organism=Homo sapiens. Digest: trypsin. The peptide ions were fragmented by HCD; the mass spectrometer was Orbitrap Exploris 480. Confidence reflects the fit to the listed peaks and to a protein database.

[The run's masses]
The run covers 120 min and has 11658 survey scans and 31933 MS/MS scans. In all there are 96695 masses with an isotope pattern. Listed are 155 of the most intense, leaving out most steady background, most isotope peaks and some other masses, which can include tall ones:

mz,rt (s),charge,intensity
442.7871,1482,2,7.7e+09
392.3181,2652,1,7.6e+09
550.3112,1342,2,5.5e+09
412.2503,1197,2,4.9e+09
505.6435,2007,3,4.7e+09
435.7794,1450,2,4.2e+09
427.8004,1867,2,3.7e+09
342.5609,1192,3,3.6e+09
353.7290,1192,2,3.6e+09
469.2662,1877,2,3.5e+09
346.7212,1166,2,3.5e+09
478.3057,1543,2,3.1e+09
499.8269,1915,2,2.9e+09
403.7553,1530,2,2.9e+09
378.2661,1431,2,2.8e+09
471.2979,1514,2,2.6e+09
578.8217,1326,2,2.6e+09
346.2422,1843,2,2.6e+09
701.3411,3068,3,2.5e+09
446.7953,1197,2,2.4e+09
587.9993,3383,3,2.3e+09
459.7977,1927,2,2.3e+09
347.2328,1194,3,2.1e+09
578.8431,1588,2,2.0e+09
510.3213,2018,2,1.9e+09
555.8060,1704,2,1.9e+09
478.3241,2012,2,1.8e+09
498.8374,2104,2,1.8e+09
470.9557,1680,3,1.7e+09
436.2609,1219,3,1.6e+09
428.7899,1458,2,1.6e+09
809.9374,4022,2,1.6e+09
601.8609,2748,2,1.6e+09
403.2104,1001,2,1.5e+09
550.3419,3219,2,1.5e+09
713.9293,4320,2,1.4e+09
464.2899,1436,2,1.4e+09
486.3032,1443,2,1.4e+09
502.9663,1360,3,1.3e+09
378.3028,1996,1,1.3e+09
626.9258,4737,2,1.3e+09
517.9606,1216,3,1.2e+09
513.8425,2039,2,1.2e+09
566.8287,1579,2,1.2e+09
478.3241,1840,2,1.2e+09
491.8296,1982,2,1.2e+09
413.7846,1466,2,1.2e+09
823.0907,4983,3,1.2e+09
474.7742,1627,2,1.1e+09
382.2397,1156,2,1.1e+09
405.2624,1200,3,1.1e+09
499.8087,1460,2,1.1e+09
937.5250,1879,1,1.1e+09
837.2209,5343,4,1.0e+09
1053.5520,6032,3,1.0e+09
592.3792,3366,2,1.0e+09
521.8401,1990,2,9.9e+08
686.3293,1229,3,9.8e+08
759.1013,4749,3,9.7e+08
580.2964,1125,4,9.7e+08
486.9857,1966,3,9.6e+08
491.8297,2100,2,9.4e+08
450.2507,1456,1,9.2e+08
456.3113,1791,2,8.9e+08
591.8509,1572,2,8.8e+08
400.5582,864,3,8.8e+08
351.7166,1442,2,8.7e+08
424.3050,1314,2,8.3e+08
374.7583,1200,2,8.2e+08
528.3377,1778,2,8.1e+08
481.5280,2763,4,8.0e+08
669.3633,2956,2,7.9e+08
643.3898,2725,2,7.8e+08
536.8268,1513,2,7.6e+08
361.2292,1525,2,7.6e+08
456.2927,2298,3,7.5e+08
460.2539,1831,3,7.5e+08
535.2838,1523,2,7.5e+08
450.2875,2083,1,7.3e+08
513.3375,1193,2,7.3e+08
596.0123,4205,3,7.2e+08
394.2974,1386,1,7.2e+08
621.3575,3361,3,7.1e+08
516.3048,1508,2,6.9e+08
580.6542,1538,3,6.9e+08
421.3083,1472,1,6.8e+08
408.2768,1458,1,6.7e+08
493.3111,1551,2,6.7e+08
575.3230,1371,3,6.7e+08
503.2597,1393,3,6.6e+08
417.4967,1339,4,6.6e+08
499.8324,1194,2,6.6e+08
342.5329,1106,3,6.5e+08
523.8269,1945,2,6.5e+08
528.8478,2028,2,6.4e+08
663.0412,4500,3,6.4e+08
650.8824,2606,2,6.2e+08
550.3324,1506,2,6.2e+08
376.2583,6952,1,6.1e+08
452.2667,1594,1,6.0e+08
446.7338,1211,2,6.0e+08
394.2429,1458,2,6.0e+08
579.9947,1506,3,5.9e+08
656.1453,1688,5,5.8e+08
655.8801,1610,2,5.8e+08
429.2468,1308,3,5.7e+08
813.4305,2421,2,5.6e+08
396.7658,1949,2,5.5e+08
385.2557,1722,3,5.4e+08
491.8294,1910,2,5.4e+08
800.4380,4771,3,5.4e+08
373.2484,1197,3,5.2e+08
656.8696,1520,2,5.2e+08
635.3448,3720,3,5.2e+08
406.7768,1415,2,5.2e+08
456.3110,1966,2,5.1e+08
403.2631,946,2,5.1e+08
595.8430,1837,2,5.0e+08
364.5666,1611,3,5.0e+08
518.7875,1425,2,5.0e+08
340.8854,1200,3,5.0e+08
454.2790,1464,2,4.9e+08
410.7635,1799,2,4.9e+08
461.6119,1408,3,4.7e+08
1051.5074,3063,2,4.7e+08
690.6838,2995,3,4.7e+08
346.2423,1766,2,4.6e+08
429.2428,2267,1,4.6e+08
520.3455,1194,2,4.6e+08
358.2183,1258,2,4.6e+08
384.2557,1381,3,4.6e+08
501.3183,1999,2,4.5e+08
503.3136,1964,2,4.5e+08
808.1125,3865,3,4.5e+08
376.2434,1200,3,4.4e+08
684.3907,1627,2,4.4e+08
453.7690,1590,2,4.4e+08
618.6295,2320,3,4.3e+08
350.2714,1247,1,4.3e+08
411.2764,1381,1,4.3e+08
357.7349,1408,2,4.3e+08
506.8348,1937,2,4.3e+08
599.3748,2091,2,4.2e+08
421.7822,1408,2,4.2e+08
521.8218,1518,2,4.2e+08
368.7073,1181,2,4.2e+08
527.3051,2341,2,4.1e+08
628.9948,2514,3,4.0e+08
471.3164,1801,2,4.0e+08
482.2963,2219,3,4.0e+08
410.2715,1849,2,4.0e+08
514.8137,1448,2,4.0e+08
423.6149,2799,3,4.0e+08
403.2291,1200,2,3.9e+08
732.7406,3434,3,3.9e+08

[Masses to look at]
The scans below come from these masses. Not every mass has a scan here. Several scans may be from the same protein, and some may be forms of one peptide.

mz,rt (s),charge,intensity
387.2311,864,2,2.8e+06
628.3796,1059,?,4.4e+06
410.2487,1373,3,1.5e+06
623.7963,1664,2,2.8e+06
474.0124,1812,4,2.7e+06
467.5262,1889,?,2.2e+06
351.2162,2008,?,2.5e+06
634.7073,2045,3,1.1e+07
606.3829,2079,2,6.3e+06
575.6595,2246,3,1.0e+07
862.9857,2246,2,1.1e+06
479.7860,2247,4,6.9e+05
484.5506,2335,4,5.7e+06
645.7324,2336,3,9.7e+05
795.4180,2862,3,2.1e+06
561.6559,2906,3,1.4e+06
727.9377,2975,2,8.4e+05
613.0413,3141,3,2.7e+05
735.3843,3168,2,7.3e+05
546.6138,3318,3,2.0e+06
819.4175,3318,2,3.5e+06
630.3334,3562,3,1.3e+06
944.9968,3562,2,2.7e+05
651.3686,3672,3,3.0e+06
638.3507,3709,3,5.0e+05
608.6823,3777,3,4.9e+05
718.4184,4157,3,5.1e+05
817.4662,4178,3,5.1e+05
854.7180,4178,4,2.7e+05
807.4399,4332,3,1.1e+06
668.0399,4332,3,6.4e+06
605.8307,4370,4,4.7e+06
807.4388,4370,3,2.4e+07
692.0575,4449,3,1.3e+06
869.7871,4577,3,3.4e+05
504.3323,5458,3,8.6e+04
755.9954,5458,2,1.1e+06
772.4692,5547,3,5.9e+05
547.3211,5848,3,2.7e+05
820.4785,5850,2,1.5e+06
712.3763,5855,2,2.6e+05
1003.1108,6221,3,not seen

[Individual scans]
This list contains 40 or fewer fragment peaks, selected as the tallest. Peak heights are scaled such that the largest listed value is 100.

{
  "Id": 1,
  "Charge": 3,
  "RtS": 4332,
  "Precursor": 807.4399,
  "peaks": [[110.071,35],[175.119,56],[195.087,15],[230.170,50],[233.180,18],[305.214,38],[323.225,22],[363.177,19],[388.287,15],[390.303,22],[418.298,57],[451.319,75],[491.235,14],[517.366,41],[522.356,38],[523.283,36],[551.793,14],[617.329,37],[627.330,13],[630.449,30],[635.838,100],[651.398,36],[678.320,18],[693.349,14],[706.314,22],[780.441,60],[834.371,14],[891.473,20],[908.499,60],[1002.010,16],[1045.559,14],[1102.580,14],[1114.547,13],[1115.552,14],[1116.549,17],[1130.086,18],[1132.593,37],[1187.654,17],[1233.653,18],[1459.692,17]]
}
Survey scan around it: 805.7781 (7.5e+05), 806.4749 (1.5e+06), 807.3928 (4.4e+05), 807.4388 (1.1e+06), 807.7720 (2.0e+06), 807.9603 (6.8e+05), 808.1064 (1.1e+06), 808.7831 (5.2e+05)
Fragment assignments:
- y1 +R, 175.119
- y8, 1233.653
- y8 2+, 617.329
- y15 2+, 1002.010
- b1 +[+304.2071]-I, 418.298
- b2 +V, 517.366
- b3 +L, 630.449
- b8, 1187.654
- a1, 390.303
- whole tag, 305.214
Suggested sequence: [+304.2071]-IVLGQEQDSYGGK[+304.2071]FDR - probable
From: Serum amyloid P-component (APCS, P02743)

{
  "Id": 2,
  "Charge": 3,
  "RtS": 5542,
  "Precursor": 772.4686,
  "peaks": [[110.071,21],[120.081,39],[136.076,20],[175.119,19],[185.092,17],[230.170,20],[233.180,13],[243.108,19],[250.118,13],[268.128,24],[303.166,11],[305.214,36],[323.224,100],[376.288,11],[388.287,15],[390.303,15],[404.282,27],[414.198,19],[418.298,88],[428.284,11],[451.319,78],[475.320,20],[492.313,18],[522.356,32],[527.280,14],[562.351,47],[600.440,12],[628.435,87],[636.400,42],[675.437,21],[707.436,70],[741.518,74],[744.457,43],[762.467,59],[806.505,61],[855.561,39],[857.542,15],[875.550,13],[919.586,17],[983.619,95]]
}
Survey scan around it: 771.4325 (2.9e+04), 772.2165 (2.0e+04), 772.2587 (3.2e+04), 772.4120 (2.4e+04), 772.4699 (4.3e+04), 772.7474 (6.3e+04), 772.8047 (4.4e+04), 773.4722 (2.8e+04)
Fragment assignments:
- y1 +K[+304.2071], 451.319
- y2 +A, 522.356
- y3 +N, 636.400
- y4 +A, 707.436
- y5 +V, 806.505
- y6 +I, 919.586
- b1 +[+304.2071]-L, 418.298
- b3 +PI, 628.435
- b4 +L, 741.518
- b5 +N, 855.561
- b6 +Q, 983.619
- a1, 390.303
- a3, 600.440
- internal PS, 185.092
- internal NQ, 243.108
- internal QPST, 414.198
- internal PSTQI, 527.280
- whole tag, 305.214
Suggested sequence: [+304.2071]-LPILNQPSTQIVANAK[+304.2071] - secure
From: Perilipin-2 (PLIN2, Q99541)

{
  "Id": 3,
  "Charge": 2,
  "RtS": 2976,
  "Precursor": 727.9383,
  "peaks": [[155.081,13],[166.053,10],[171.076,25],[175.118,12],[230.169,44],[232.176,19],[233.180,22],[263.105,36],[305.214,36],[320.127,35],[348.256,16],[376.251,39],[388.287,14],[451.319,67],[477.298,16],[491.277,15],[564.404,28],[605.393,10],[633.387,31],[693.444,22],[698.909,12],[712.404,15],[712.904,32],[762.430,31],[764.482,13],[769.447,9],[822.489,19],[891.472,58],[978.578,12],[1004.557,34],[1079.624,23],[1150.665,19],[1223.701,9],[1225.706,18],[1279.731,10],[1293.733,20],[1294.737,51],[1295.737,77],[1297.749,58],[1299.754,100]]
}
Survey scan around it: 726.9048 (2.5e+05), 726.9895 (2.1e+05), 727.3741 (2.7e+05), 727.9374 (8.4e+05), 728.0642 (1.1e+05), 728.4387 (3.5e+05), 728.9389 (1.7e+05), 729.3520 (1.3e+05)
Fragment assignments:
- y1 +K[+304.2071], 451.319
- y2 +L, 564.404
- y3 +E, 693.444
- y4 +E, 822.489
- y7 +AVS, 1079.624
- b1 +[+304.2071]-A, 376.251
- b4 +AVS, 633.387
- b5 +E, 762.430
- b6 +E, 891.472
- b7 +L, 1004.557
- a1, 348.256
- a4, 605.393
- whole tag, 305.214
Suggested sequence: [+304.2071]-AAVSEELK[+304.2071] - favoured
From: Innate immunity activator protein (INAVA, Q3KP66) (or a close relative), if the peptide is right

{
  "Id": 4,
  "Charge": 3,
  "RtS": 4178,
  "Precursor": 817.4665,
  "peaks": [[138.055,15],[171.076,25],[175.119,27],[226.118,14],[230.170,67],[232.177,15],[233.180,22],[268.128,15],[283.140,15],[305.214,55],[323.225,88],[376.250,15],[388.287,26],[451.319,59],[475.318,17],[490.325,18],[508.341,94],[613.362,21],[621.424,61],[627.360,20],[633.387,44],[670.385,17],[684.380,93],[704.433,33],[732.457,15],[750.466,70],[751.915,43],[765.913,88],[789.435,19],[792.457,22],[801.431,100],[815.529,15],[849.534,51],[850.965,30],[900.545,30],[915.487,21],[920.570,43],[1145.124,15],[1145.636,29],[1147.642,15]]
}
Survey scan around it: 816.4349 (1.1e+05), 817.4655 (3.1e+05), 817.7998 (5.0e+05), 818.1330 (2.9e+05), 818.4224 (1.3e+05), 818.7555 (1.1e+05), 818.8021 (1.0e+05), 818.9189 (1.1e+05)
Fragment assignments:
- y1 +K[+304.2071], 451.319
- y2 +G, 508.341
- y3 +L, 621.424
- y4 +E, 750.466
- y5 +V, 849.534
- y6 +A, 920.570
- b3 2+ +[+304.2071]-K[+304.2071]LE, 490.325
- b5 2+ +NC[+57.0215], 627.360
- b6 2+ +N, 684.380
- b7 2+ +Y, 765.913
- b8 2+ +A, 801.431
- b9 2+ +V, 850.965
- b10 2+ +E, 915.487
- y4-H2O, 732.457
- whole tag, 305.214
Suggested sequence: [+304.2071]-K[+304.2071]LENC[+57.0215]NYAVELGK[+304.2071] - probable or [+304.2071]-K[+304.2071]IENC[+57.0215]NYAVELGK[+304.2071] - outside chance
The I/L forms fit the peaks equally well.
From: Plastin-3 (PLS3, P13797) (or a close relative)

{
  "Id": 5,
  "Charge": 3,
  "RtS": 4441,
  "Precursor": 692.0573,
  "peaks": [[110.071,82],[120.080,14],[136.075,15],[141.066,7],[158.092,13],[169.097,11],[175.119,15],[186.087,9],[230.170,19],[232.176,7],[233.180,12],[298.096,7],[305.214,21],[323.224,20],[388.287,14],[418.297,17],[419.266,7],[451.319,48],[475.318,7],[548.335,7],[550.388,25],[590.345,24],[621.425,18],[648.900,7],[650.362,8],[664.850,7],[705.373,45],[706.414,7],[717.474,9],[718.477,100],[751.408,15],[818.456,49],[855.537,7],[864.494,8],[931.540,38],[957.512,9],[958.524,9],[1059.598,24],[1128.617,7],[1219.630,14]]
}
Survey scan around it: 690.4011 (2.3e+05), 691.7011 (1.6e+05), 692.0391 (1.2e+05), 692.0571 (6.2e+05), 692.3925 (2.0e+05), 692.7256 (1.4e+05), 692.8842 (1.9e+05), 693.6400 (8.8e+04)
Fragment assignments:
- y1 +K[+304.2071], 451.319
- y2 +V, 550.388
- y3 +A, 621.425
- y4 +P, 718.477
- y5 +H, 855.537
- b1 +[+304.2071]-L, 418.297
- b2 +G, 475.318
- b3 +D, 590.345
- b4 +D, 705.373
- b5 +L, 818.456
- b6 +L, 931.540
- b7 +Q, 1059.598
- b8 +C[+57.0215], 1219.630
- internal PA, 169.097
- internal C[+57.0215]H, 298.096
- Imm-H, 110.071
- whole tag, 305.214
Suggested sequence: [+304.2071]-LGDDLLQC[+57.0215]HPAVK[+304.2071] - secure
From: Vitamin K-dependent protein C (PROC, P04070)

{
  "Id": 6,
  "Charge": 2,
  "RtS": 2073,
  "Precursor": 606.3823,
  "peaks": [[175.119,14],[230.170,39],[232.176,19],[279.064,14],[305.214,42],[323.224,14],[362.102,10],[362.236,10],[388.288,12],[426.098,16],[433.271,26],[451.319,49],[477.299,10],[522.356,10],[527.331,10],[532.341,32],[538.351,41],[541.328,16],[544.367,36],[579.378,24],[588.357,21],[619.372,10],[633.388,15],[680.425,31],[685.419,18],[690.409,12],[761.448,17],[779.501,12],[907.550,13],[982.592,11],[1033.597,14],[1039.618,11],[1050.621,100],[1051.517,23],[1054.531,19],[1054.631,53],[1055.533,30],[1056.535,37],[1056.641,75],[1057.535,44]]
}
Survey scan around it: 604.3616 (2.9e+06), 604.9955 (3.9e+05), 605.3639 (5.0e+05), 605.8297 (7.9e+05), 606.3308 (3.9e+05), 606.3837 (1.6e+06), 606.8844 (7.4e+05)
Fragment assignments:
- y1 +K[+304.2071], 451.319
- y2 +A, 522.356
- y3 +G, 579.378
- y4 +T, 680.425
- y5 +V, 779.501
- b1 +[+304.2071]-G, 362.236
- b2 +A, 433.271
- b3 +V, 532.341
- b4 +T, 633.388
- b5 +G, 690.409
- b6 +A, 761.448
- whole tag, 305.214
Suggested sequence: [+304.2071]-GAVTGAK[+304.2071] - secure
From: Perilipin-2 (PLIN2, Q99541)

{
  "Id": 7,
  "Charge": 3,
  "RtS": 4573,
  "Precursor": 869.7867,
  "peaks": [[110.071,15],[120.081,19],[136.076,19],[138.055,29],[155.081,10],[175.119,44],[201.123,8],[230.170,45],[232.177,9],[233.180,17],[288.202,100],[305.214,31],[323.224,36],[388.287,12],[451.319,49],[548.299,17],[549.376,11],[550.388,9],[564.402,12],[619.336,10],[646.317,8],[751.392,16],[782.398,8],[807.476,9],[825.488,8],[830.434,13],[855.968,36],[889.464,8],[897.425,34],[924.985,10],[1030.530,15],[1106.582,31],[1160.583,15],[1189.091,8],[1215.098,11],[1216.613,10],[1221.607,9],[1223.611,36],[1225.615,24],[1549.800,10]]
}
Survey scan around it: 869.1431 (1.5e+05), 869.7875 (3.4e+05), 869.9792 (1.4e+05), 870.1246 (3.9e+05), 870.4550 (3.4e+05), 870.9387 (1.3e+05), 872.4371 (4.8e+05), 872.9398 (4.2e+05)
Fragment assignments:
- y1 +R, 175.119
- y2 +L, 288.202
- y5 +NED, 646.317
- y7 +AL, 830.434
- y9 +YI, 1106.582
- y10 +D, 1221.607
- y12 2+ +GK[+304.2071], 855.968
- y15 2+ +AYD, 1030.530
- b2 +[+304.2071]-QD, 548.299
- b3 +A, 619.336
- b4 +Y, 782.398
- b5 +D, 897.425
- b8 2+ +GK[+304.2071]D, 751.392
- b10 2+ +YI, 889.464
- b11 2+ +A, 924.985
- b15 2+, 1160.583
- Imm-Y, 136.076
- whole tag, 305.214
Suggested sequence: [+304.2071]-QDAYDGK[+304.2071]DYIALNEDLR - secure
From: HLA class I histocompatibility antigen, A alpha chain (HLA-A, P04439)

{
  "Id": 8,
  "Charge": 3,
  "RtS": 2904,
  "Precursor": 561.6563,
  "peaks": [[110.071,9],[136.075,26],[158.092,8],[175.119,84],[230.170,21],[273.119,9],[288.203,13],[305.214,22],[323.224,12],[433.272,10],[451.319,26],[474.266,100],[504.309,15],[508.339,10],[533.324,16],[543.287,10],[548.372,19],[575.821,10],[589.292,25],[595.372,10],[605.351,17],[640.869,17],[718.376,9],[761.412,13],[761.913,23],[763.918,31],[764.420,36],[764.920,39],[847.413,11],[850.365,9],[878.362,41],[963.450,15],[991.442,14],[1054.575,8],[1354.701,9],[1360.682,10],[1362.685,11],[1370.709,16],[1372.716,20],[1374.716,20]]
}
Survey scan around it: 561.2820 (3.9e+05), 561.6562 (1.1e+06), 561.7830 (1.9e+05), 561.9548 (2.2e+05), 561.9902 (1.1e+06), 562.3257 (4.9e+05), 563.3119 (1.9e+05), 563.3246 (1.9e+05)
Fragment assignments:
- y1 +R, 175.119
- y4 +AID, 474.266
- y5 +N[+0.9840], 589.292
- y7 2+ +K[+304.2071]E, 575.821
- b2 +[+304.2071]-LD, 533.324
- b5 2+ +K[+304.2071]EN[+0.9840], 605.351
- b6 2+ +A, 640.869
- y1-NH3, 158.092
- y2-NH3, 273.119
- whole tag, 305.214
Suggested sequence: [+304.2071]-LDK[+304.2071]EN[+0.9840]AIDR - uncertain or [+304.2071]-LDK[+304.2071]EN[+0.9840]ALDR - uncertain
The I/L forms fit the peaks equally well.
From: Tropomyosin beta chain (TPM2, P07951) (or a close relative)

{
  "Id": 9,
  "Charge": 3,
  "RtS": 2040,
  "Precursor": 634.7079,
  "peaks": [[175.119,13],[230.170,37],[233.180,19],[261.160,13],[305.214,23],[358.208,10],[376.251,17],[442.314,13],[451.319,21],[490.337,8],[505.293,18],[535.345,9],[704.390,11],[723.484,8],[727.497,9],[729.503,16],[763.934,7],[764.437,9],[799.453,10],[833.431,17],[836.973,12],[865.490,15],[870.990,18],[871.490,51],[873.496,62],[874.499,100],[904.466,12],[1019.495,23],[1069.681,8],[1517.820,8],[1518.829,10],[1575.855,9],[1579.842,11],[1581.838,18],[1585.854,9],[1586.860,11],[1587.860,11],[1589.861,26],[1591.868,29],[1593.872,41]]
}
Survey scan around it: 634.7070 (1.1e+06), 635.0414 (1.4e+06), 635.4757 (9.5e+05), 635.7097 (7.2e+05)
Fragment assignments:
- y1 +K[+304.2071], 451.319
- y2 2+ +K[+304.2071], 442.314
- y4 +AD, 1069.681
- y4 2+, 535.345
- y8 2+, 763.934
- b1 +[+304.2071]-A, 376.251
- b2 +E, 505.293
- b4 +QA, 704.390
- b5 +E, 833.431
- b6 +A, 904.466
- b7 +D, 1019.495
- whole tag, 305.214
- y8 2+ iso1, 764.437
Suggested sequence: [+304.2071]-AEQAEADK[+304.2071]K[+304.2071] - secure
From: Tropomyosin beta chain (TPM2, P07951) (or a close relative)

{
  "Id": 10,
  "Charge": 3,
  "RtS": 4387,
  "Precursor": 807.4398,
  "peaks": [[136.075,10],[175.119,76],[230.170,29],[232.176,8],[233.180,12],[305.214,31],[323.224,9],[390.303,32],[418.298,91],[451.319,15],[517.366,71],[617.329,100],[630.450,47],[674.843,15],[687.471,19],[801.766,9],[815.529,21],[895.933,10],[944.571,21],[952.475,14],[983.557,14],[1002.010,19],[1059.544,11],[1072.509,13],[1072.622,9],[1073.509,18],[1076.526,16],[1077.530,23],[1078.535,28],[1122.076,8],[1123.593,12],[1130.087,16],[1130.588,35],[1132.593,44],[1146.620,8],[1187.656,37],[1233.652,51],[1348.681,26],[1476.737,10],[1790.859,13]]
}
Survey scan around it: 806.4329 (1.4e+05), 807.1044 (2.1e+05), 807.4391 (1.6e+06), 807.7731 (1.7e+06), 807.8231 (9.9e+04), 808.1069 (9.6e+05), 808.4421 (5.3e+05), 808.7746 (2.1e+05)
Same precursor as scan 1. Recurring here: that scan's b1, b2, b3, b8, y1, y8, y8 2+ and y15 2+.
Fragment assignments:
- y1 +R, 175.119
- y6, 983.557
- y7 +Y, 1146.620
- y8 +S, 1233.652
- y8 2+, 617.329
- y9 +D, 1348.681
- y9 2+, 674.843
- y10 +Q, 1476.737
- y13 +GQE, 1790.859
- y13 2+, 895.933
- y14 2+ +L, 952.475
- y15 2+ +V, 1002.010
- b1 +[+304.2071]-I, 418.298
- b2 +V, 517.366
- b3 +L, 630.450
- b4 +G, 687.471
- b5 +Q, 815.529
- b6 +E, 944.571
- b7 +Q, 1072.622
- b8 +D, 1187.656
- b15 2+, 1123.593
- a1, 390.303
- parent-NH3 3+, 801.766
- Imm-Y, 136.075
- whole tag, 305.214
Suggested sequence: [+304.2071]-IVLGQEQDSYGGK[+304.2071]FDR - secure
From: Serum amyloid P-component (APCS, P02743)

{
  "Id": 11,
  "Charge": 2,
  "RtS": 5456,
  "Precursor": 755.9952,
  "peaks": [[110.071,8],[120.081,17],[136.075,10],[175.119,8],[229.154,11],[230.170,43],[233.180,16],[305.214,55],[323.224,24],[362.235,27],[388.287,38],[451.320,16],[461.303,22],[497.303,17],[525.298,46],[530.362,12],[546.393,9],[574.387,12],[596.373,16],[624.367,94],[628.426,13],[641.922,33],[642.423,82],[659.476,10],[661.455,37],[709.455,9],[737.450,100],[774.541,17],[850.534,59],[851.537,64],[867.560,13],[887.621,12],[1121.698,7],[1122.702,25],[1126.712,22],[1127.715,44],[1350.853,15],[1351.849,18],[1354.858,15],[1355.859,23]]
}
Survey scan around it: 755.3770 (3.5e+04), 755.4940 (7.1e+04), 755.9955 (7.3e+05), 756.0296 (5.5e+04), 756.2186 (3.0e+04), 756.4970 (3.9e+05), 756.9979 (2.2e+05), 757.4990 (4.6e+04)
Fragment assignments:
- y2 +PL, 229.154
- y3 +K[+304.2071], 661.455
- y4 +I, 774.541
- y5 +I, 887.621
- b1 +[+304.2071]-G, 362.235
- b2 +Y, 525.298
- b3 +V, 624.367
- b4 +I, 737.450
- b5 +I, 850.534
- b6 2+ +K[+304.2071], 641.922
- a2, 497.303
- a3, 596.373
- a4, 709.455
- internal K[+304.2071]P, 530.362
- internal IK[+304.2071], 546.393
- internal IIK[+304.2071], 659.476
- Imm-Y, 136.075
- whole tag, 305.214
- b5 iso1, 851.537
Suggested sequence: [+304.2071]-GYVIIK[+304.2071]PL - secure
From: Serum amyloid P-component (APCS, P02743)

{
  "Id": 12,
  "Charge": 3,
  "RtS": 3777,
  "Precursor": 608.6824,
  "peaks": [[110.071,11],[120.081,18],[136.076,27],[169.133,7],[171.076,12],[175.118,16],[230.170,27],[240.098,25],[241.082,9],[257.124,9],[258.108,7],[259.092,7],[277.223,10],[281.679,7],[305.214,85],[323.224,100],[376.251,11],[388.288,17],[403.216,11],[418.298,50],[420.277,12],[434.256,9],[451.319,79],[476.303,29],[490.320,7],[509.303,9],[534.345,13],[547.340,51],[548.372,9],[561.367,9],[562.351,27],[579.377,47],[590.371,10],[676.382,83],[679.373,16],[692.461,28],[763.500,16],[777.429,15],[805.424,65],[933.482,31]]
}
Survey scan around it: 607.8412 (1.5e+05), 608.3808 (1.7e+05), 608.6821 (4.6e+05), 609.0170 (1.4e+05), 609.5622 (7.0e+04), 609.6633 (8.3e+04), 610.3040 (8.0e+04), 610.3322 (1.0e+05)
Fragment assignments:
- y1 +K[+304.2071], 451.319
- y2 +Q, 579.377
- y3 +L, 692.461
- y4 +A, 763.500
- b1 +[+304.2071]-L, 418.298
- b2 +E, 547.340
- b3 +E, 676.382
- b4 +E, 805.424
- b5 +Q, 933.482
- y2-H2O, 561.367
- y2-NH3, 562.351
- y2-NH3 2+, 281.679
- a4, 777.429
- internal EQ-H2O, 240.098
- internal EE-H2O, 241.082
- internal QQ, 257.124
- internal EQ, 258.108
- internal EE, 259.092
- whole tag, 305.214
Suggested sequence: [+304.2071]-LEEEQQALQK[+304.2071] - secure
From: Tropomyosin beta chain (TPM2, P07951)

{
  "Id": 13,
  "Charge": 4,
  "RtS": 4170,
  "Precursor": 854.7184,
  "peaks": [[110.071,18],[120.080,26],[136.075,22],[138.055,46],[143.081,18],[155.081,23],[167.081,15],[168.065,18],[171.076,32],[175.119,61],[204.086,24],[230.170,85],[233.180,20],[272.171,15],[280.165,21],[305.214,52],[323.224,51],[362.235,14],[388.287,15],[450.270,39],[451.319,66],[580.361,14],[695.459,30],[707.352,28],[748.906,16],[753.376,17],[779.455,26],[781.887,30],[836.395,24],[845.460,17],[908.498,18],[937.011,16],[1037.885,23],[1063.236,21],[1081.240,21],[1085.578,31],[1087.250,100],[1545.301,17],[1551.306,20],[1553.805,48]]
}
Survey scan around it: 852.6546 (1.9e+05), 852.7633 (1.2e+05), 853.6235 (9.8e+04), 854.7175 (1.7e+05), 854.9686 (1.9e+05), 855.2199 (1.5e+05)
Fragment assignments:
- y1 +K[+304.2071], 451.319
- y2 +E, 580.361
- y4 +AQ, 779.455
- y5 +E, 908.498
- b1 +[+304.2071]-G, 362.235
- b4 +TED, 707.352
- b5 +E, 836.395
- b8 2+ +VEK[+304.2071], 748.906
- Imm-Y, 136.075
- whole tag, 305.214
Suggested sequence: [+304.2071]-GTEDEVEK[+304.2071]YSE[+14.0157]SVK[+304.2071]EAQEK[+304.2071] - outside chance
From: Tropomyosin beta chain (TPM2, P07951), if the peptide is right

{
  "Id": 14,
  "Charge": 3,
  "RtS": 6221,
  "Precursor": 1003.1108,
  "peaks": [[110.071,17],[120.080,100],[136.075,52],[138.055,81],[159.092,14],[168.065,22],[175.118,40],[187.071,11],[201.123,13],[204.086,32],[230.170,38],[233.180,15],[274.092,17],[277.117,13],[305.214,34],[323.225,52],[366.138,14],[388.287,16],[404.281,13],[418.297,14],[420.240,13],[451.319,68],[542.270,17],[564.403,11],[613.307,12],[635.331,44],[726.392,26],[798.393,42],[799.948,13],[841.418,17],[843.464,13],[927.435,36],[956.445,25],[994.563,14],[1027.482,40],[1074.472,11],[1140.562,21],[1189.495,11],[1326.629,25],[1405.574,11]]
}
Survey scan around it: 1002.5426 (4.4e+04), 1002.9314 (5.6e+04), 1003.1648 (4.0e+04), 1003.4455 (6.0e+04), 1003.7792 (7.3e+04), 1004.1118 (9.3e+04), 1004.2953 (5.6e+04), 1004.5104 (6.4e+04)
Fragment assignments:
- y1 +R, 175.118
- y4 +GFY, 542.270
- y5 +A, 613.307
- y6 +L, 726.392
- y7 +D, 841.418
- y8 +D, 956.445
- y9 +A, 1027.482
- y10 +L, 1140.562
- y12 +GE, 1326.629
- b1 +[+304.2071]-D, 420.240
- b3 +SQ, 635.331
- b4 +Y, 798.393
- b5 +E, 927.435
- b6 +M[+15.9949], 1074.472
- b7 +D, 1189.495
- b9 +SE, 1405.574
- internal EG, 187.071
- internal EF, 277.117
- Imm-F, 120.080
- Imm-Y, 136.075
- whole tag, 305.214
Suggested sequence: [+304.2071]-DSQYEM[+15.9949]DSEFEGELADDLAGFYR - secure
From: Aminopeptidase N (ANPEP, P15144)

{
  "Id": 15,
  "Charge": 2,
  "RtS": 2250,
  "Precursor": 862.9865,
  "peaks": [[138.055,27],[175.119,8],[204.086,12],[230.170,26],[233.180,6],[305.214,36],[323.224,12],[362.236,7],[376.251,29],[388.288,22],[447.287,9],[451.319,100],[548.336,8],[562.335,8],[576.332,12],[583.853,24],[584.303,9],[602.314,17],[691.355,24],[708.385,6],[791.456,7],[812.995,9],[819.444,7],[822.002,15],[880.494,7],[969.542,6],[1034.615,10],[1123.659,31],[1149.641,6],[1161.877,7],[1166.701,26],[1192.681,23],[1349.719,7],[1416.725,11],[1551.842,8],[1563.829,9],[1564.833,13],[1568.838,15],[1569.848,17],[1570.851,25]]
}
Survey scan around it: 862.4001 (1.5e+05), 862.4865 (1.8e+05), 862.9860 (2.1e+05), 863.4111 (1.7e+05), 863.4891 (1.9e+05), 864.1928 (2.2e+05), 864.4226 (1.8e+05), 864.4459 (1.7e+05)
Fragment assignments:
- y1 +K[+304.2071], 451.319
- y2 +C[+47.9847], 602.314
- y3 +K[+304.2071], 1034.615
- y4 +D, 1149.641
- y6 +AE, 1349.719
- b1 +[+304.2071]-A, 376.251
- b2 +A, 447.287
- b3 +E, 576.332
- b4 +D, 691.355
- b5 +K[+304.2071], 1123.659
- b5 2+, 562.335
- y2-H2O, 584.303
- a3, 548.336
- whole tag, 305.214
Suggested sequence: [+304.2071]-AAEDK[+304.2071]C[+47.9847]K[+304.2071] - probable
From: a variant or close relative of Tropomyosin beta chain (TPM2, P07951)

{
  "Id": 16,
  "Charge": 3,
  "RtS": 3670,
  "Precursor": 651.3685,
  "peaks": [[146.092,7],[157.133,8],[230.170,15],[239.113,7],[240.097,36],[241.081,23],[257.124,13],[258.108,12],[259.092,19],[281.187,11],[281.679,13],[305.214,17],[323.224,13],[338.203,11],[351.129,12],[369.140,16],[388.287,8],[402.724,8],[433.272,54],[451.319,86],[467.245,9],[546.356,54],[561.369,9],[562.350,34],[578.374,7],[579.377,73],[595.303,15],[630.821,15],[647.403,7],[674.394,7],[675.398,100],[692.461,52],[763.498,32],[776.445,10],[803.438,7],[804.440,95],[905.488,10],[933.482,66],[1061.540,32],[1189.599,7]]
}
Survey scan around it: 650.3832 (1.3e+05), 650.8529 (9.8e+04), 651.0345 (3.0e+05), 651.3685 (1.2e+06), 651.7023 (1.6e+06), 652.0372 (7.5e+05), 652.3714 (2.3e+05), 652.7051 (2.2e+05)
Compared with scan 12, this peptide measures about 128.06 Da heavier. The peaks in common include scan 12's y1, y2, y3 and y4. Shifted by that mass: that scan's b1 to 546.356 (b2 here), b2 to 675.398 (b3 here), b3 to 804.440 (b4 here), b4 to 933.482 (b5 here), b5 to 1061.540 (b6 here).
Fragment assignments:
- y1 +K[+304.2071], 451.319
- y2 +Q, 579.377
- y3 +L, 692.461
- y4 +A, 763.498
- b1 +[+304.2071]-Q, 433.272
- b2 +L, 546.356
- b3 +E, 675.398
- b4 +E, 804.440
- b5 +E, 933.482
- b6 +Q, 1061.540
- b7 +Q, 1189.599
- y2-H2O, 561.369
- y2-NH3, 562.350
- y2-NH3 2+, 281.679
- a3, 647.403
- a4, 776.445
- a5, 905.488
- internal EQ-H2O, 240.097
- internal EE-H2O, 241.081
- internal QQ, 257.124
- internal EQ, 258.108
- internal EE, 259.092
- whole tag, 305.214
Suggested sequence: [+304.2071]-QLEEEQQALQK[+304.2071] - secure
From: Tropomyosin beta chain (TPM2, P07951)

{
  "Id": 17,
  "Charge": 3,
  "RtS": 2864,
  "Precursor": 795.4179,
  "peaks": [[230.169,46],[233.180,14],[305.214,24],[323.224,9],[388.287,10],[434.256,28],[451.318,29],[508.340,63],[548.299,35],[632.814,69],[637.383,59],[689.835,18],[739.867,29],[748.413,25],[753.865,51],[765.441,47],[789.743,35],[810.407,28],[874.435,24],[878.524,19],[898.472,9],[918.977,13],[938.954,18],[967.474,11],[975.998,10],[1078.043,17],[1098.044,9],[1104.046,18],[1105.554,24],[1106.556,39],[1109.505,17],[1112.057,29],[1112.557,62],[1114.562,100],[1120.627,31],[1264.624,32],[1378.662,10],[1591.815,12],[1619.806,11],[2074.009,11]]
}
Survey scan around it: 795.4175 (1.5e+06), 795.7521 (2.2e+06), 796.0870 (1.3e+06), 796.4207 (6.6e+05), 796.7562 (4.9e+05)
Fragment assignments:
- y1 +K[+304.2071], 451.318
- y2 +G, 508.340
- y3 +E, 637.383
- y4 +Q, 765.441
- y5 +L, 878.524
- y7 +NQ, 1120.627
- y13 2+, 918.977
- y14 2+ +N, 975.998
- b1 +[+304.2071]-E, 434.256
- b2 +N, 548.299
- b8, 1264.624
- b8 2+, 632.814
- b9 +N, 1378.662
- b9 2+, 689.835
- b10 2+ +Q, 753.865
- b11 +L, 1619.806
- b11 2+, 810.407
- b12 2+ +Q, 874.435
- b13 2+ +E, 938.954
- b14 2+ +G, 967.474
- y4-NH3, 748.413
- b5-NH3, 898.472
- a11, 1591.815
- parent-NH3 3+, 789.743
- whole tag, 305.214
Suggested sequence: [+304.2071]-ENPRNFSDNQLQEGK[+304.2071] - secure
From: Transgelin-2 (TAGLN2, P37802)

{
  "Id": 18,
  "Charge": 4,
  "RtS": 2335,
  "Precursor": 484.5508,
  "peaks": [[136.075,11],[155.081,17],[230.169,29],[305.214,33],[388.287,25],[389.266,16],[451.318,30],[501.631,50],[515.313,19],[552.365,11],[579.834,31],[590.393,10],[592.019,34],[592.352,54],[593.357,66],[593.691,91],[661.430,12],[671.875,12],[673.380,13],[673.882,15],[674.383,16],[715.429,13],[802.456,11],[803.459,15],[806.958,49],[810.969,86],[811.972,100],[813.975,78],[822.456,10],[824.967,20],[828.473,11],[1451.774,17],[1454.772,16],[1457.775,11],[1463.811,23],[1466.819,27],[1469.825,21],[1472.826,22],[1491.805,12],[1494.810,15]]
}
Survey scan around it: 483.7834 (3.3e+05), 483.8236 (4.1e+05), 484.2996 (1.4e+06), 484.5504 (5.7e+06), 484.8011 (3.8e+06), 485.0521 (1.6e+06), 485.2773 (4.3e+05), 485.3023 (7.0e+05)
Fragment assignments:
- y1 +K[+304.2071], 451.318
- y4 2+ +VAR, 389.266
- b3 2+ +[+304.2071]-K[+304.2071]YE, 515.313
- b4 2+ +E, 579.834
- y2-NH3, 590.393
- y3-NH3, 661.430
- Imm-Y, 136.075
- whole tag, 305.214
Suggested sequence: [+304.2071]-K[+304.2071]YEEVARK[+304.2071] - probable
From: Tropomyosin beta chain (TPM2, P07951) (or a close relative)

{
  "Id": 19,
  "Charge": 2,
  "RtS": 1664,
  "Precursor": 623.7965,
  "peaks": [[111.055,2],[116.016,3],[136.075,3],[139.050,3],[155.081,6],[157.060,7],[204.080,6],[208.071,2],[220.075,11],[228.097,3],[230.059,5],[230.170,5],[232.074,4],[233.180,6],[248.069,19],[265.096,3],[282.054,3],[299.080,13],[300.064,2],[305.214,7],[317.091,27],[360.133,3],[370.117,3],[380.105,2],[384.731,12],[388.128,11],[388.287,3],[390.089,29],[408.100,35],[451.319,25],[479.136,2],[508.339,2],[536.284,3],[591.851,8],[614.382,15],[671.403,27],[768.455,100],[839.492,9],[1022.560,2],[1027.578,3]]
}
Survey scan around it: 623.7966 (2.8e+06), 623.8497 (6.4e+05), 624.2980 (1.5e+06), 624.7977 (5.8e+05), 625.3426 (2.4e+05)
Fragment assignments:
- y1 +K[+304.2071], 451.319
- y2 +Y, 614.382
- y3 +G, 671.403
- y4 +P, 768.455
- y4 2+, 384.731
- y5 +A, 839.492
- b2 +C[+57.0215]S, 248.069
- b3 +C[+57.0215], 408.100
- b4 +A, 479.136
- b2-H2O, 230.059
- b3-H2O, 390.089
- a2, 220.075
- a3, 380.105
- internal PG, 155.081
- internal C[+57.0215]A-CO, 204.080
- internal C[+57.0215]A, 232.074
- Imm-Y, 136.075
- whole tag, 305.214
Suggested sequence: C[+57.0215]SC[+57.0215]APGYK[+304.2071] - secure
From: Vitamin K-dependent protein C (PROC, P04070)

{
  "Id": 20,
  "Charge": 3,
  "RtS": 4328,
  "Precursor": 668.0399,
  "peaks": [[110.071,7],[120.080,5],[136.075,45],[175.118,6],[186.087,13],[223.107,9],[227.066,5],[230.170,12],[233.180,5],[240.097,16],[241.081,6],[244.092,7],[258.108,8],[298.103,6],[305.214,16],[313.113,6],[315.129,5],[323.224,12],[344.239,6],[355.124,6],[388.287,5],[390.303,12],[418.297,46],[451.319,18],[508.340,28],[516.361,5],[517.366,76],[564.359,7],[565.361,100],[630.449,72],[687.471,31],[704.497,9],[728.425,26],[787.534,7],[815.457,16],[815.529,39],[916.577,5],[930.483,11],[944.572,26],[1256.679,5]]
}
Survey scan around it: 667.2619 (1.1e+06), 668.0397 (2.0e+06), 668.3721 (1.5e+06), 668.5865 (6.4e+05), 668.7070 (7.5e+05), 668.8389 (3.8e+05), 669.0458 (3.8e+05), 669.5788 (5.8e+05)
Relative to scan 10, the neutral mass is about 418.20 Da lighter. Shared peaks include that scan's b1, b2, b3, b4, b5 and b6. Moved by the same mass: that scan's y6 to 565.361 (y3 here), y7 to 728.425 (y4 here), y8 to 815.457 (y5 here), y9 to 930.483 (y6 here).
Fragment assignments:
- y1 +K[+304.2071], 451.319
- y2 +G, 508.340
- y3 +G, 565.361
- y4 +Y, 728.425
- y5 +S, 815.457
- y6 +D, 930.483
- b1 +[+304.2071]-I, 418.297
- b2 +V, 517.366
- b3 +L, 630.449
- b4 +G, 687.471
- b5 +Q, 815.529
- b6 +E, 944.572
- b9-H2O, 1256.679
- a1, 390.303
- a5, 787.534
- a6, 916.577
- internal GQ, 186.087
- internal QE-H2O, 240.097
- internal QD, 244.092
- internal QE, 258.108
- internal GQE, 315.129
- Imm-Y, 136.075
- whole tag, 305.214
Suggested sequence: [+304.2071]-IVLGQEQDSYGGK[+304.2071] - secure
From: Serum amyloid P-component (APCS, P02743)

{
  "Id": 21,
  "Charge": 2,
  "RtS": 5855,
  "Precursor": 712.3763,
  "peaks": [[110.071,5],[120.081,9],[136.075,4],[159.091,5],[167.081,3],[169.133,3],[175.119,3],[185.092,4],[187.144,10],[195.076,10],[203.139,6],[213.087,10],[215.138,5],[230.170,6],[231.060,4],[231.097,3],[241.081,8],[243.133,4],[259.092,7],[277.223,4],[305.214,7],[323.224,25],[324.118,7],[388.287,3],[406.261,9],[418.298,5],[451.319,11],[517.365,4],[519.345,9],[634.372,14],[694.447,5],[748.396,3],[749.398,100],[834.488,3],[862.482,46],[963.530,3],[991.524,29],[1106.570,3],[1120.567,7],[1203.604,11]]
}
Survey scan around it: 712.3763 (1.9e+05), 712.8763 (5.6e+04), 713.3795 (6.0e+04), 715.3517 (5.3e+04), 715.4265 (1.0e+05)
Fragment assignments:
- y2 +LA, 203.139
- b1 +[+304.2071]-T, 406.261
- b2 +I, 519.345
- b3 +D, 634.372
- b4 +D, 749.398
- b5 +L, 862.482
- b6 +E, 991.524
- b7 +E, 1120.567
- b8-H2O, 1203.604
- a5, 834.488
- a6, 963.530
- internal TL-CO, 187.144
- internal ET-H2O, 213.087
- internal TL, 215.138
- internal DD, 231.060
- internal ET, 231.097
- internal EE-H2O, 241.081
- internal LE, 243.133
- internal EE, 259.092
- whole tag, 305.214
Suggested sequence: [+304.2071]-TIDDLEETLA - secure
From: a variant or close relative of Tropomyosin beta chain (TPM2, P07951)

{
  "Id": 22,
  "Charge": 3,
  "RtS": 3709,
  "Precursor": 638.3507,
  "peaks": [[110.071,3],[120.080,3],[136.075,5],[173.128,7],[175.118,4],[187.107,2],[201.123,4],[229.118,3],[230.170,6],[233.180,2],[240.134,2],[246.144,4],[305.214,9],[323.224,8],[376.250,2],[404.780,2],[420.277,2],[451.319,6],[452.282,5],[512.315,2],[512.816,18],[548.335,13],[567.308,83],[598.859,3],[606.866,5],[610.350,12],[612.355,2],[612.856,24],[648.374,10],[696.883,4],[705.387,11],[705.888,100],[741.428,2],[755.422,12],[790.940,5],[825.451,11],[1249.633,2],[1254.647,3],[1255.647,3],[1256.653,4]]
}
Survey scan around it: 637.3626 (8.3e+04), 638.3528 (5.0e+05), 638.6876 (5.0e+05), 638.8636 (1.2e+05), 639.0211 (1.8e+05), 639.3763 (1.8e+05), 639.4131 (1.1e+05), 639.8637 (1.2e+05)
Fragment assignments:
- y2 +LN, 246.144
- b2 2+ +[+304.2071]-K[+304.2071]A, 404.780
- b4 2+ +TD, 512.816
- b5 2+ +A, 548.335
- b6 2+ +E, 612.856
- b7 2+ +A, 648.374
- b8 2+ +D, 705.888
- b9 2+ +V, 755.422
- b10 2+ +A, 790.940
- y2-NH3, 229.118
- b8-H2O 2+, 696.883
- b11-H2O 2+, 825.451
- internal SL-CO, 173.128
- internal SL, 201.123
- whole tag, 305.214
Suggested sequence: [+304.2071]-K[+304.2071]ATDAEADVASLN - secure
From: Tropomyosin beta chain (TPM2, P07951) (or a close relative)

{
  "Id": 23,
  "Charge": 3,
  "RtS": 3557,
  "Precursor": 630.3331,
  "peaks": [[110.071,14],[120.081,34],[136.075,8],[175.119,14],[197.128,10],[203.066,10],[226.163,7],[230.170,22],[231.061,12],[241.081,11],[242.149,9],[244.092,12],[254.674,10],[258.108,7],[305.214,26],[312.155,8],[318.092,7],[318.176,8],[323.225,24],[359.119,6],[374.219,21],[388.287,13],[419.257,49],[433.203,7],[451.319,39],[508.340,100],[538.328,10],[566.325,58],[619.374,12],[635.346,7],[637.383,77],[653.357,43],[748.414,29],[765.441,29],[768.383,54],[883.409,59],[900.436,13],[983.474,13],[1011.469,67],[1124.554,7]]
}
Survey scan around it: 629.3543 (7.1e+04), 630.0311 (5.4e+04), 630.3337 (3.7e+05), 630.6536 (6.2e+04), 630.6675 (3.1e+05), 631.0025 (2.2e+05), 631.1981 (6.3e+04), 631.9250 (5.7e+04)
Against scan 17, the neutral mass is about 495.25 Da lighter. Recurring here: scan 17's y1, y2, y3 and y4. Moved by the same mass: scan 17's b9 to 883.409 (b5 here), b11 to 1124.554 (b7 here).
Fragment assignments:
- y1 +K[+304.2071], 451.319
- y1 2+, 226.163
- y2 +G, 508.340
- y2 2+, 254.674
- y3 +E, 637.383
- y4 +Q, 765.441
- b1 +[+304.2071]-N, 419.257
- b2 +F, 566.325
- b3 +S, 653.357
- b4 +D, 768.383
- b5 +N[+0.9840], 883.409
- b6 +Q, 1011.469
- b7 +L, 1124.554
- y3-H2O, 619.374
- y4-NH3, 748.414
- y4-H2O 2+, 374.219
- b3-H2O, 635.346
- a2, 538.328
- a6, 983.474
- internal SD, 203.066
- internal DN[+0.9840], 231.061
- internal QL, 242.149
- internal N[+0.9840]Q, 244.092
- internal QE, 258.108
- internal SDN[+0.9840], 318.092
- internal DN[+0.9840]Q, 359.119
- Imm-F, 120.081
- whole tag, 305.214
Suggested sequence: [+304.2071]-NFSDN[+0.9840]QLQEGK[+304.2071] - secure
From: Transgelin-2 (TAGLN2, P37802)

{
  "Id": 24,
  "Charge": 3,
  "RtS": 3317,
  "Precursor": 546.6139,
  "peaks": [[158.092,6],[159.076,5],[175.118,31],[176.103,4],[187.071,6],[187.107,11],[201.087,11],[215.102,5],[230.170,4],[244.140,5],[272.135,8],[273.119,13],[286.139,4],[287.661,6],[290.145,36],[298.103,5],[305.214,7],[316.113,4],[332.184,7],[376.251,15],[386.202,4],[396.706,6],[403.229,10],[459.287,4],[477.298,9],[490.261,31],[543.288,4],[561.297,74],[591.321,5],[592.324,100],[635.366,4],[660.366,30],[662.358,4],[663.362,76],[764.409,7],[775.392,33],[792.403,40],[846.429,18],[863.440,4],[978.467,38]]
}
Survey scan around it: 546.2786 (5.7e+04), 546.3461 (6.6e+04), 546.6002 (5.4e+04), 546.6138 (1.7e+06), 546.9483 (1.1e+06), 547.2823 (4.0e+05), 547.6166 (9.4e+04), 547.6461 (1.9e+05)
Fragment assignments:
- y1 +R, 175.118
- y2 +N[+0.9840], 290.145
- y3 +L, 403.229
- y4 +S, 490.261
- y5 +A, 561.297
- y6 +V, 660.366
- y7 +D, 775.392
- y8 +A, 846.429
- b1 +[+304.2071]-A, 376.251
- b2 +T, 477.298
- b3 +D, 592.324
- b4 +A, 663.362
- b5 +E, 792.403
- b6 +A, 863.440
- b7 +D, 978.467
- y1-NH3, 158.092
- y2-H2O, 272.135
- y2-NH3, 273.119
- y3-NH3, 386.202
- y5-H2O, 543.288
- b2-H2O, 459.287
- a4, 635.366
- a5, 764.409
- internal AS, 159.076
- internal DA, 187.071
- internal DV-CO, 187.107
- internal AE, 201.087
- internal DV, 215.102
- internal ADV, 286.139
- internal DAE-H2O, 298.103
- internal DAE, 316.113
- whole tag, 305.214
Suggested sequence: [+304.2071]-ATDAEADVASLN[+0.9840]R - secure
From: Tropomyosin beta chain (TPM2, P07951) (or a close relative)

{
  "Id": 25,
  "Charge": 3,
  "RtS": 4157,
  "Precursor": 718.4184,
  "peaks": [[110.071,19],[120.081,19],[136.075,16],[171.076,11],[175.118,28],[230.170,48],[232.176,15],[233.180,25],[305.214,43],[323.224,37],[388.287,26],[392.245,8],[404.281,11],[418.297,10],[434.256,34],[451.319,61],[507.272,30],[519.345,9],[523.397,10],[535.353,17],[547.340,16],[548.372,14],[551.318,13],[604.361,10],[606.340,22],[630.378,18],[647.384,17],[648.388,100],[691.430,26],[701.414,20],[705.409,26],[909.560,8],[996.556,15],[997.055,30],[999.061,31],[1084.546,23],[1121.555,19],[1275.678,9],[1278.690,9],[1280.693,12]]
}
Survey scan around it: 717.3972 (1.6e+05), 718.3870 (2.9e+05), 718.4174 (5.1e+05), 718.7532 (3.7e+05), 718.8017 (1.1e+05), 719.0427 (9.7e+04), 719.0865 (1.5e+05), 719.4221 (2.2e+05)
Fragment assignments:
- y1 +K[+304.2071], 451.319
- y3 2+ +WK[+304.2071], 535.353
- b1 +[+304.2071]-S, 392.245
- b2 +D, 507.272
- b3 +V, 606.340
- b4 +V, 705.409
- b7 +YTD, 1084.546
- Imm-Y, 136.075
- whole tag, 305.214
Suggested sequence: [+304.2071]-SDVVYTDWK[+304.2071]K[+304.2071] - secure
From: Alpha-1-acid glycoprotein 1 (ORM1, P02763)

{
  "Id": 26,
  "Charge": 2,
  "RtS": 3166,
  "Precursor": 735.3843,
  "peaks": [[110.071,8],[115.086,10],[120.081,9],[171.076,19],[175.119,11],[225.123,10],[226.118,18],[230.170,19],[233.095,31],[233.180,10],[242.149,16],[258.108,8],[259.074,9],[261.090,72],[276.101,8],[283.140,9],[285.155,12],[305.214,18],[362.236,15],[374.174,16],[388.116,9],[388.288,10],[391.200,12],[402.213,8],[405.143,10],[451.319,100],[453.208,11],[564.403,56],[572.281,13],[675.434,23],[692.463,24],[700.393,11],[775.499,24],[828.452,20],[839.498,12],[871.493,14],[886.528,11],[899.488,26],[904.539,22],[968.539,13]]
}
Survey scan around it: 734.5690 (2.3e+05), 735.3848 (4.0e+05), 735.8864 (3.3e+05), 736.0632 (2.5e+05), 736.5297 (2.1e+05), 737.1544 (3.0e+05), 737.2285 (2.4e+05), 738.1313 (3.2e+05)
Fragment assignments:
- y1 +K[+304.2071], 451.319
- y2 +L, 564.403
- y3 +Q, 692.463
- y4 +M[+15.9949], 839.498
- y5 +E, 968.539
- b2 +ME, 261.090
- b3 +L, 374.174
- y3-NH3, 675.434
- y4-CH4SO, 775.499
- y5-CH4SO, 904.539
- a2, 233.095
- internal LQ, 242.149
- internal QE, 258.108
- internal M[+15.9949]Q, 276.101
- internal QEM[+15.9949], 405.143
- whole tag, 305.214
Suggested sequence: MELQEM[+15.9949]QLK[+304.2071] - uncertain or MEIQEM[+15.9949]QLK[+304.2071] - uncertain
The I/L forms fit the peaks equally well.
From: Tropomyosin beta chain (TPM2, P07951) (or a close relative)

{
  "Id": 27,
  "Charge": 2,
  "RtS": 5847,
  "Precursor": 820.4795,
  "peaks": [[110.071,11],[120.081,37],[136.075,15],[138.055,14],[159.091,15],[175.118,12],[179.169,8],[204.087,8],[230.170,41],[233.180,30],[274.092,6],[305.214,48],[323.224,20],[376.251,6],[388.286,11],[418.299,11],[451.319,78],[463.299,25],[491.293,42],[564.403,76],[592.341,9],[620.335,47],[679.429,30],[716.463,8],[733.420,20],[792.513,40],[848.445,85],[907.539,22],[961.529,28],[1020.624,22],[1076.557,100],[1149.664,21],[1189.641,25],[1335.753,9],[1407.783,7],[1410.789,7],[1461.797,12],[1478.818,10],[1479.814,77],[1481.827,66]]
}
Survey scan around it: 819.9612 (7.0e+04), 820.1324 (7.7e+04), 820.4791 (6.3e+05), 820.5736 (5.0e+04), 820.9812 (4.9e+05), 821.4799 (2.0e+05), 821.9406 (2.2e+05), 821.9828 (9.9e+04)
Fragment assignments:
- y1 +K[+304.2071], 451.319
- y2 +I, 564.403
- y3 +D, 679.429
- y4 +L, 792.513
- y5 +D, 907.539
- y6 +L, 1020.624
- y7 +E, 1149.664
- b1 +[+304.2071]-W, 491.293
- b2 +E, 620.335
- b3 +L, 733.420
- b4 +D, 848.445
- b5 +L, 961.529
- b6 +D, 1076.557
- b7 +I, 1189.641
- a1, 463.299
- a2, 592.341
- Imm-W, 159.091
- whole tag, 305.214
Suggested sequence: [+304.2071]-WELDLDIK[+304.2071] - secure
From: Vitamin K-dependent protein C (PROC, P04070)

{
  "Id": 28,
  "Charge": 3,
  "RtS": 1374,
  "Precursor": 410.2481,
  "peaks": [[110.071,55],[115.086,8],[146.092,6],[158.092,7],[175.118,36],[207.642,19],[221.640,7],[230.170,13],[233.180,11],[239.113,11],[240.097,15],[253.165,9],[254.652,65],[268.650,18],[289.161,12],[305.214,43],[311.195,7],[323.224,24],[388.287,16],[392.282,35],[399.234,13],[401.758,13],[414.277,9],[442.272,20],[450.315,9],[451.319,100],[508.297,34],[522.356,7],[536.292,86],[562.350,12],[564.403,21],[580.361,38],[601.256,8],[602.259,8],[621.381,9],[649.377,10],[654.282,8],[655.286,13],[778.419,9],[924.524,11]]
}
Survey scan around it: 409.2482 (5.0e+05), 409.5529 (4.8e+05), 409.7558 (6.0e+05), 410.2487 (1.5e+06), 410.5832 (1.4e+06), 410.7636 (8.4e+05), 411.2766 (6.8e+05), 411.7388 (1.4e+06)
Fragment assignments:
- y1 +K[+304.2071], 451.319
- y2 +E, 580.361
- b3 +IRE, 399.234
- b4 +H, 536.292
- b4 2+, 268.650
- b5 +L, 649.377
- b6 +E, 778.419
- y2-H2O, 562.350
- b2-NH3, 253.165
- a4, 508.297
- a5, 621.381
- Imm-H, 110.071
- whole tag, 305.214
Suggested sequence: IREHLEK[+304.2071] - probable
From: Keratin, type I cytoskeletal 18 (KRT18, P05783) (or a close relative)

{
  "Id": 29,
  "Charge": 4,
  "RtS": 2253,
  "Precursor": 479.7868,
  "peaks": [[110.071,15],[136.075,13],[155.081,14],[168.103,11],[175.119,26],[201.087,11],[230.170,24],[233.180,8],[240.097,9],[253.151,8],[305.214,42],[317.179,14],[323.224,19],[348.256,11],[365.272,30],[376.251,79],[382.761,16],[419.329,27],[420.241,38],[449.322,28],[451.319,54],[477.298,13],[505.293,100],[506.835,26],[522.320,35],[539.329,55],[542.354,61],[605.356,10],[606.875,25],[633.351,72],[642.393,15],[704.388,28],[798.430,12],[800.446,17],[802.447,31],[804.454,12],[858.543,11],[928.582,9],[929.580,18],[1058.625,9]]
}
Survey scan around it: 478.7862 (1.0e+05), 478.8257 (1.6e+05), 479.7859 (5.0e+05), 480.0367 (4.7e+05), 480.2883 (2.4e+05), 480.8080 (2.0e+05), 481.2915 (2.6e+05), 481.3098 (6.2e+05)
Fragment assignments: none
Suggested sequence: not identified

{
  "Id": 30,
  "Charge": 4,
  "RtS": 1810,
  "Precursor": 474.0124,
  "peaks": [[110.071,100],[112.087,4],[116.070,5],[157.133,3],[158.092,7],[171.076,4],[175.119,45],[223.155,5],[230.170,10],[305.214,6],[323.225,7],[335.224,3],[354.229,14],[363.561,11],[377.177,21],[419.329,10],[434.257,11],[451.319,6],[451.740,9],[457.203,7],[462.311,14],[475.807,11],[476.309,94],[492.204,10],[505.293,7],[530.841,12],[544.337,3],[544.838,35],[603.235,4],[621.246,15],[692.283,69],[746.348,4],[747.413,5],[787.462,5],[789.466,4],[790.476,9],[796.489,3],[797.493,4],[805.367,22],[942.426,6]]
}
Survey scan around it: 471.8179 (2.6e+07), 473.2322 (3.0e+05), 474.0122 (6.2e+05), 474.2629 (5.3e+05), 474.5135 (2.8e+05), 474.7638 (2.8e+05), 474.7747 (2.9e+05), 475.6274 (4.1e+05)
Fragment assignments:
- y1 +R, 175.119
- y3 +SD, 377.177
- y4 +D, 492.204
- y5 +E, 621.246
- y6 +A, 692.283
- y7 +I, 805.367
- y8 +H, 942.426
- b3 2+ +[+304.2071]-E[+14.0157]AK[+304.2071], 476.309
- b4 2+ +H, 544.838
- b4 3+, 363.561
- y1-NH3, 158.092
- y5-H2O, 603.235
- Imm-H, 110.071
- Imm-R-NH3, 112.087
- whole tag, 305.214
Suggested sequence: [+304.2071]-E[+14.0157]AK[+304.2071]HIAEDSDR - favoured
From: Tropomyosin beta chain (TPM2, P07951), if the peptide is right

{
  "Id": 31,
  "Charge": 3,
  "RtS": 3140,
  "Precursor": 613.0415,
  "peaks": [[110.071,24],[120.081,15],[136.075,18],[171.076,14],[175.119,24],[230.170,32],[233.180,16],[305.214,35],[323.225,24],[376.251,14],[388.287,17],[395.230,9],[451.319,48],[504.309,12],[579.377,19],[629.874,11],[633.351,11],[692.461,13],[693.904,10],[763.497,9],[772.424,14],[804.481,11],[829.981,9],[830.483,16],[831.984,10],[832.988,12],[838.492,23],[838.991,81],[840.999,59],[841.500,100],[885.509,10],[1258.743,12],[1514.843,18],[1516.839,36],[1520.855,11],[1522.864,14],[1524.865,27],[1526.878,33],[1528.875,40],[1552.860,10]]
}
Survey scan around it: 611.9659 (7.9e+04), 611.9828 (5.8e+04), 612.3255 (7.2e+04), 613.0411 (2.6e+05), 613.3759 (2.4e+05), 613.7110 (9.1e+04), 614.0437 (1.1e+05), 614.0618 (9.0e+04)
Fragment assignments:
- y1 +K[+304.2071], 451.319
- y2 +Q, 579.377
- y3 +L, 692.461
- y4 +A, 763.497
- b1 +[+304.2071]-A, 376.251
- b2 +Q, 504.309
- b3 +E, 633.351
- b4 2+ +R, 395.230
- b9, 1258.743
- b9 2+, 629.874
- b10 2+ +Q, 693.904
- b4-NH3, 772.424
- b5-NH3, 885.509
- whole tag, 305.214
Suggested sequence: [+304.2071]-AQERLATALQK[+304.2071] - secure
From: Tropomyosin beta chain (TPM2, P07951) (or a close relative)

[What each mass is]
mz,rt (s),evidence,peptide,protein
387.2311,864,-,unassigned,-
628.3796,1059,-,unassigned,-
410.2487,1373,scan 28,IREHLEK[+304.2071],KRT18 (or a close relative)
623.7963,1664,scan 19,C[+57.0215]SC[+57.0215]APGYK[+304.2071],PROC
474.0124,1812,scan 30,[+304.2071]-E[+14.0157]AK[+304.2071]HIAEDSDR (uncertain),"TPM2, if the peptide is right"
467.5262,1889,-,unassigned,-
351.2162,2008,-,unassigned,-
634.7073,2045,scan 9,[+304.2071]-AEQAEADK[+304.2071]K[+304.2071],TPM2 (or a close relative)
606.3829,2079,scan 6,[+304.2071]-GAVTGAK[+304.2071],PLIN2
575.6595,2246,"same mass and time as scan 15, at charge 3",[+304.2071]-AAEDK[+304.2071]C[+47.9847]K[+304.2071],a variant or close relative of TPM2
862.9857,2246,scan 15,[+304.2071]-AAEDK[+304.2071]C[+47.9847]K[+304.2071],a variant or close relative of TPM2
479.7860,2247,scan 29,unassigned,-
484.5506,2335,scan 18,[+304.2071]-K[+304.2071]YEEVARK[+304.2071],TPM2 (or a close relative)
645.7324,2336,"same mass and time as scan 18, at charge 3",[+304.2071]-K[+304.2071]YEEVARK[+304.2071],TPM2 (or a close relative)
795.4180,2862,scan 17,[+304.2071]-ENPRNFSDNQLQEGK[+304.2071],TAGLN2
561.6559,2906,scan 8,[+304.2071]-LDK[+304.2071]EN[+0.9840]AIDR (I or L uncertain),TPM2 (or a close relative)
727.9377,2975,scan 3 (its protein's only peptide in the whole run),[+304.2071]-AAVSEELK[+304.2071] (uncertain),"INAVA (or a close relative), if the peptide is right (rests on one peptide)"
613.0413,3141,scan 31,[+304.2071]-AQERLATALQK[+304.2071],TPM2 (or a close relative)
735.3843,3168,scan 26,MELQEM[+15.9949]QLK[+304.2071] (I or L uncertain),TPM2 (or a close relative)
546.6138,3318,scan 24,[+304.2071]-ATDAEADVASLN[+0.9840]R,TPM2 (or a close relative)
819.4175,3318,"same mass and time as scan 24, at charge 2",[+304.2071]-ATDAEADVASLN[+0.9840]R,TPM2 (or a close relative)
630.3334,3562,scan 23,[+304.2071]-NFSDN[+0.9840]QLQEGK[+304.2071],TAGLN2
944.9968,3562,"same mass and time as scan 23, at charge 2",[+304.2071]-NFSDN[+0.9840]QLQEGK[+304.2071],TAGLN2
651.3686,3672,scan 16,[+304.2071]-QLEEEQQALQK[+304.2071],TPM2
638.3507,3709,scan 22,[+304.2071]-K[+304.2071]ATDAEADVASLN,TPM2 (or a close relative)
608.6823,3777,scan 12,[+304.2071]-LEEEQQALQK[+304.2071],TPM2
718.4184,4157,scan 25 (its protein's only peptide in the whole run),[+304.2071]-SDVVYTDWK[+304.2071]K[+304.2071],ORM1 (rests on one peptide)
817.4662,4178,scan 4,[+304.2071]-K[+304.2071]LENC[+57.0215]NYAVELGK[+304.2071],PLS3 (or a close relative)
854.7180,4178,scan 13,[+304.2071]-GTEDEVEK[+304.2071]YSE[+14.0157]SVK[+304.2071]EAQEK[+304.2071] (only a guess),"TPM2, if the peptide is right"
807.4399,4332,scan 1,[+304.2071]-IVLGQEQDSYGGK[+304.2071]FDR,APCS
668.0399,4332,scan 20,[+304.2071]-IVLGQEQDSYGGK[+304.2071],APCS
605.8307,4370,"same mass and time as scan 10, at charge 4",[+304.2071]-IVLGQEQDSYGGK[+304.2071]FDR,APCS
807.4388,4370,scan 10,[+304.2071]-IVLGQEQDSYGGK[+304.2071]FDR,APCS
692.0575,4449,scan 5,[+304.2071]-LGDDLLQC[+57.0215]HPAVK[+304.2071],PROC
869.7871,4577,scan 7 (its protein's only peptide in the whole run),[+304.2071]-QDAYDGK[+304.2071]DYIALNEDLR,HLA-A (rests on one peptide)
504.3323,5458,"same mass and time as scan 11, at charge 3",[+304.2071]-GYVIIK[+304.2071]PL,APCS
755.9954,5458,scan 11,[+304.2071]-GYVIIK[+304.2071]PL,APCS
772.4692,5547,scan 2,[+304.2071]-LPILNQPSTQIVANAK[+304.2071],PLIN2
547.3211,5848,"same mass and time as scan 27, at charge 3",[+304.2071]-WELDLDIK[+304.2071],PROC
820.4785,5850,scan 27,[+304.2071]-WELDLDIK[+304.2071],PROC
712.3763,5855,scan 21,[+304.2071]-TIDDLEETLA,a variant or close relative of TPM2
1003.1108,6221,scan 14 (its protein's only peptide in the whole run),[+304.2071]-DSQYEM[+15.9949]DSEFEGELADDLAGFYR,ANPEP (rests on one peptide)

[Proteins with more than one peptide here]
- Scans 1, 10, 11 and 20: 3 peptides of Serum amyloid P-component (APCS, P02743). These scans cover residues 150-165 and 213-220 of its 223 residues.
- Scans 2 and 6: 2 peptides of Perilipin-2 (PLIN2, Q99541). These scans cover residues 94-116 of its 437 residues.
- Scans 5, 19 and 27: 3 peptides of Vitamin K-dependent protein C (PROC, P04070). These scans cover residues 160-180 and 276-283 of its 461 residues.
- Scans 8, 9, 12, 15, 16, 18, 21, 22, 24, 26 and 31: 11 peptides of Tropomyosin beta chain (TPM2, P07951) or of its close relatives. Scans 13 and 30 may belong here too.
- Scans 17 and 23: 2 peptides of Transgelin-2 (TAGLN2, P37802). These scans cover residues 157-171 of its 199 residues.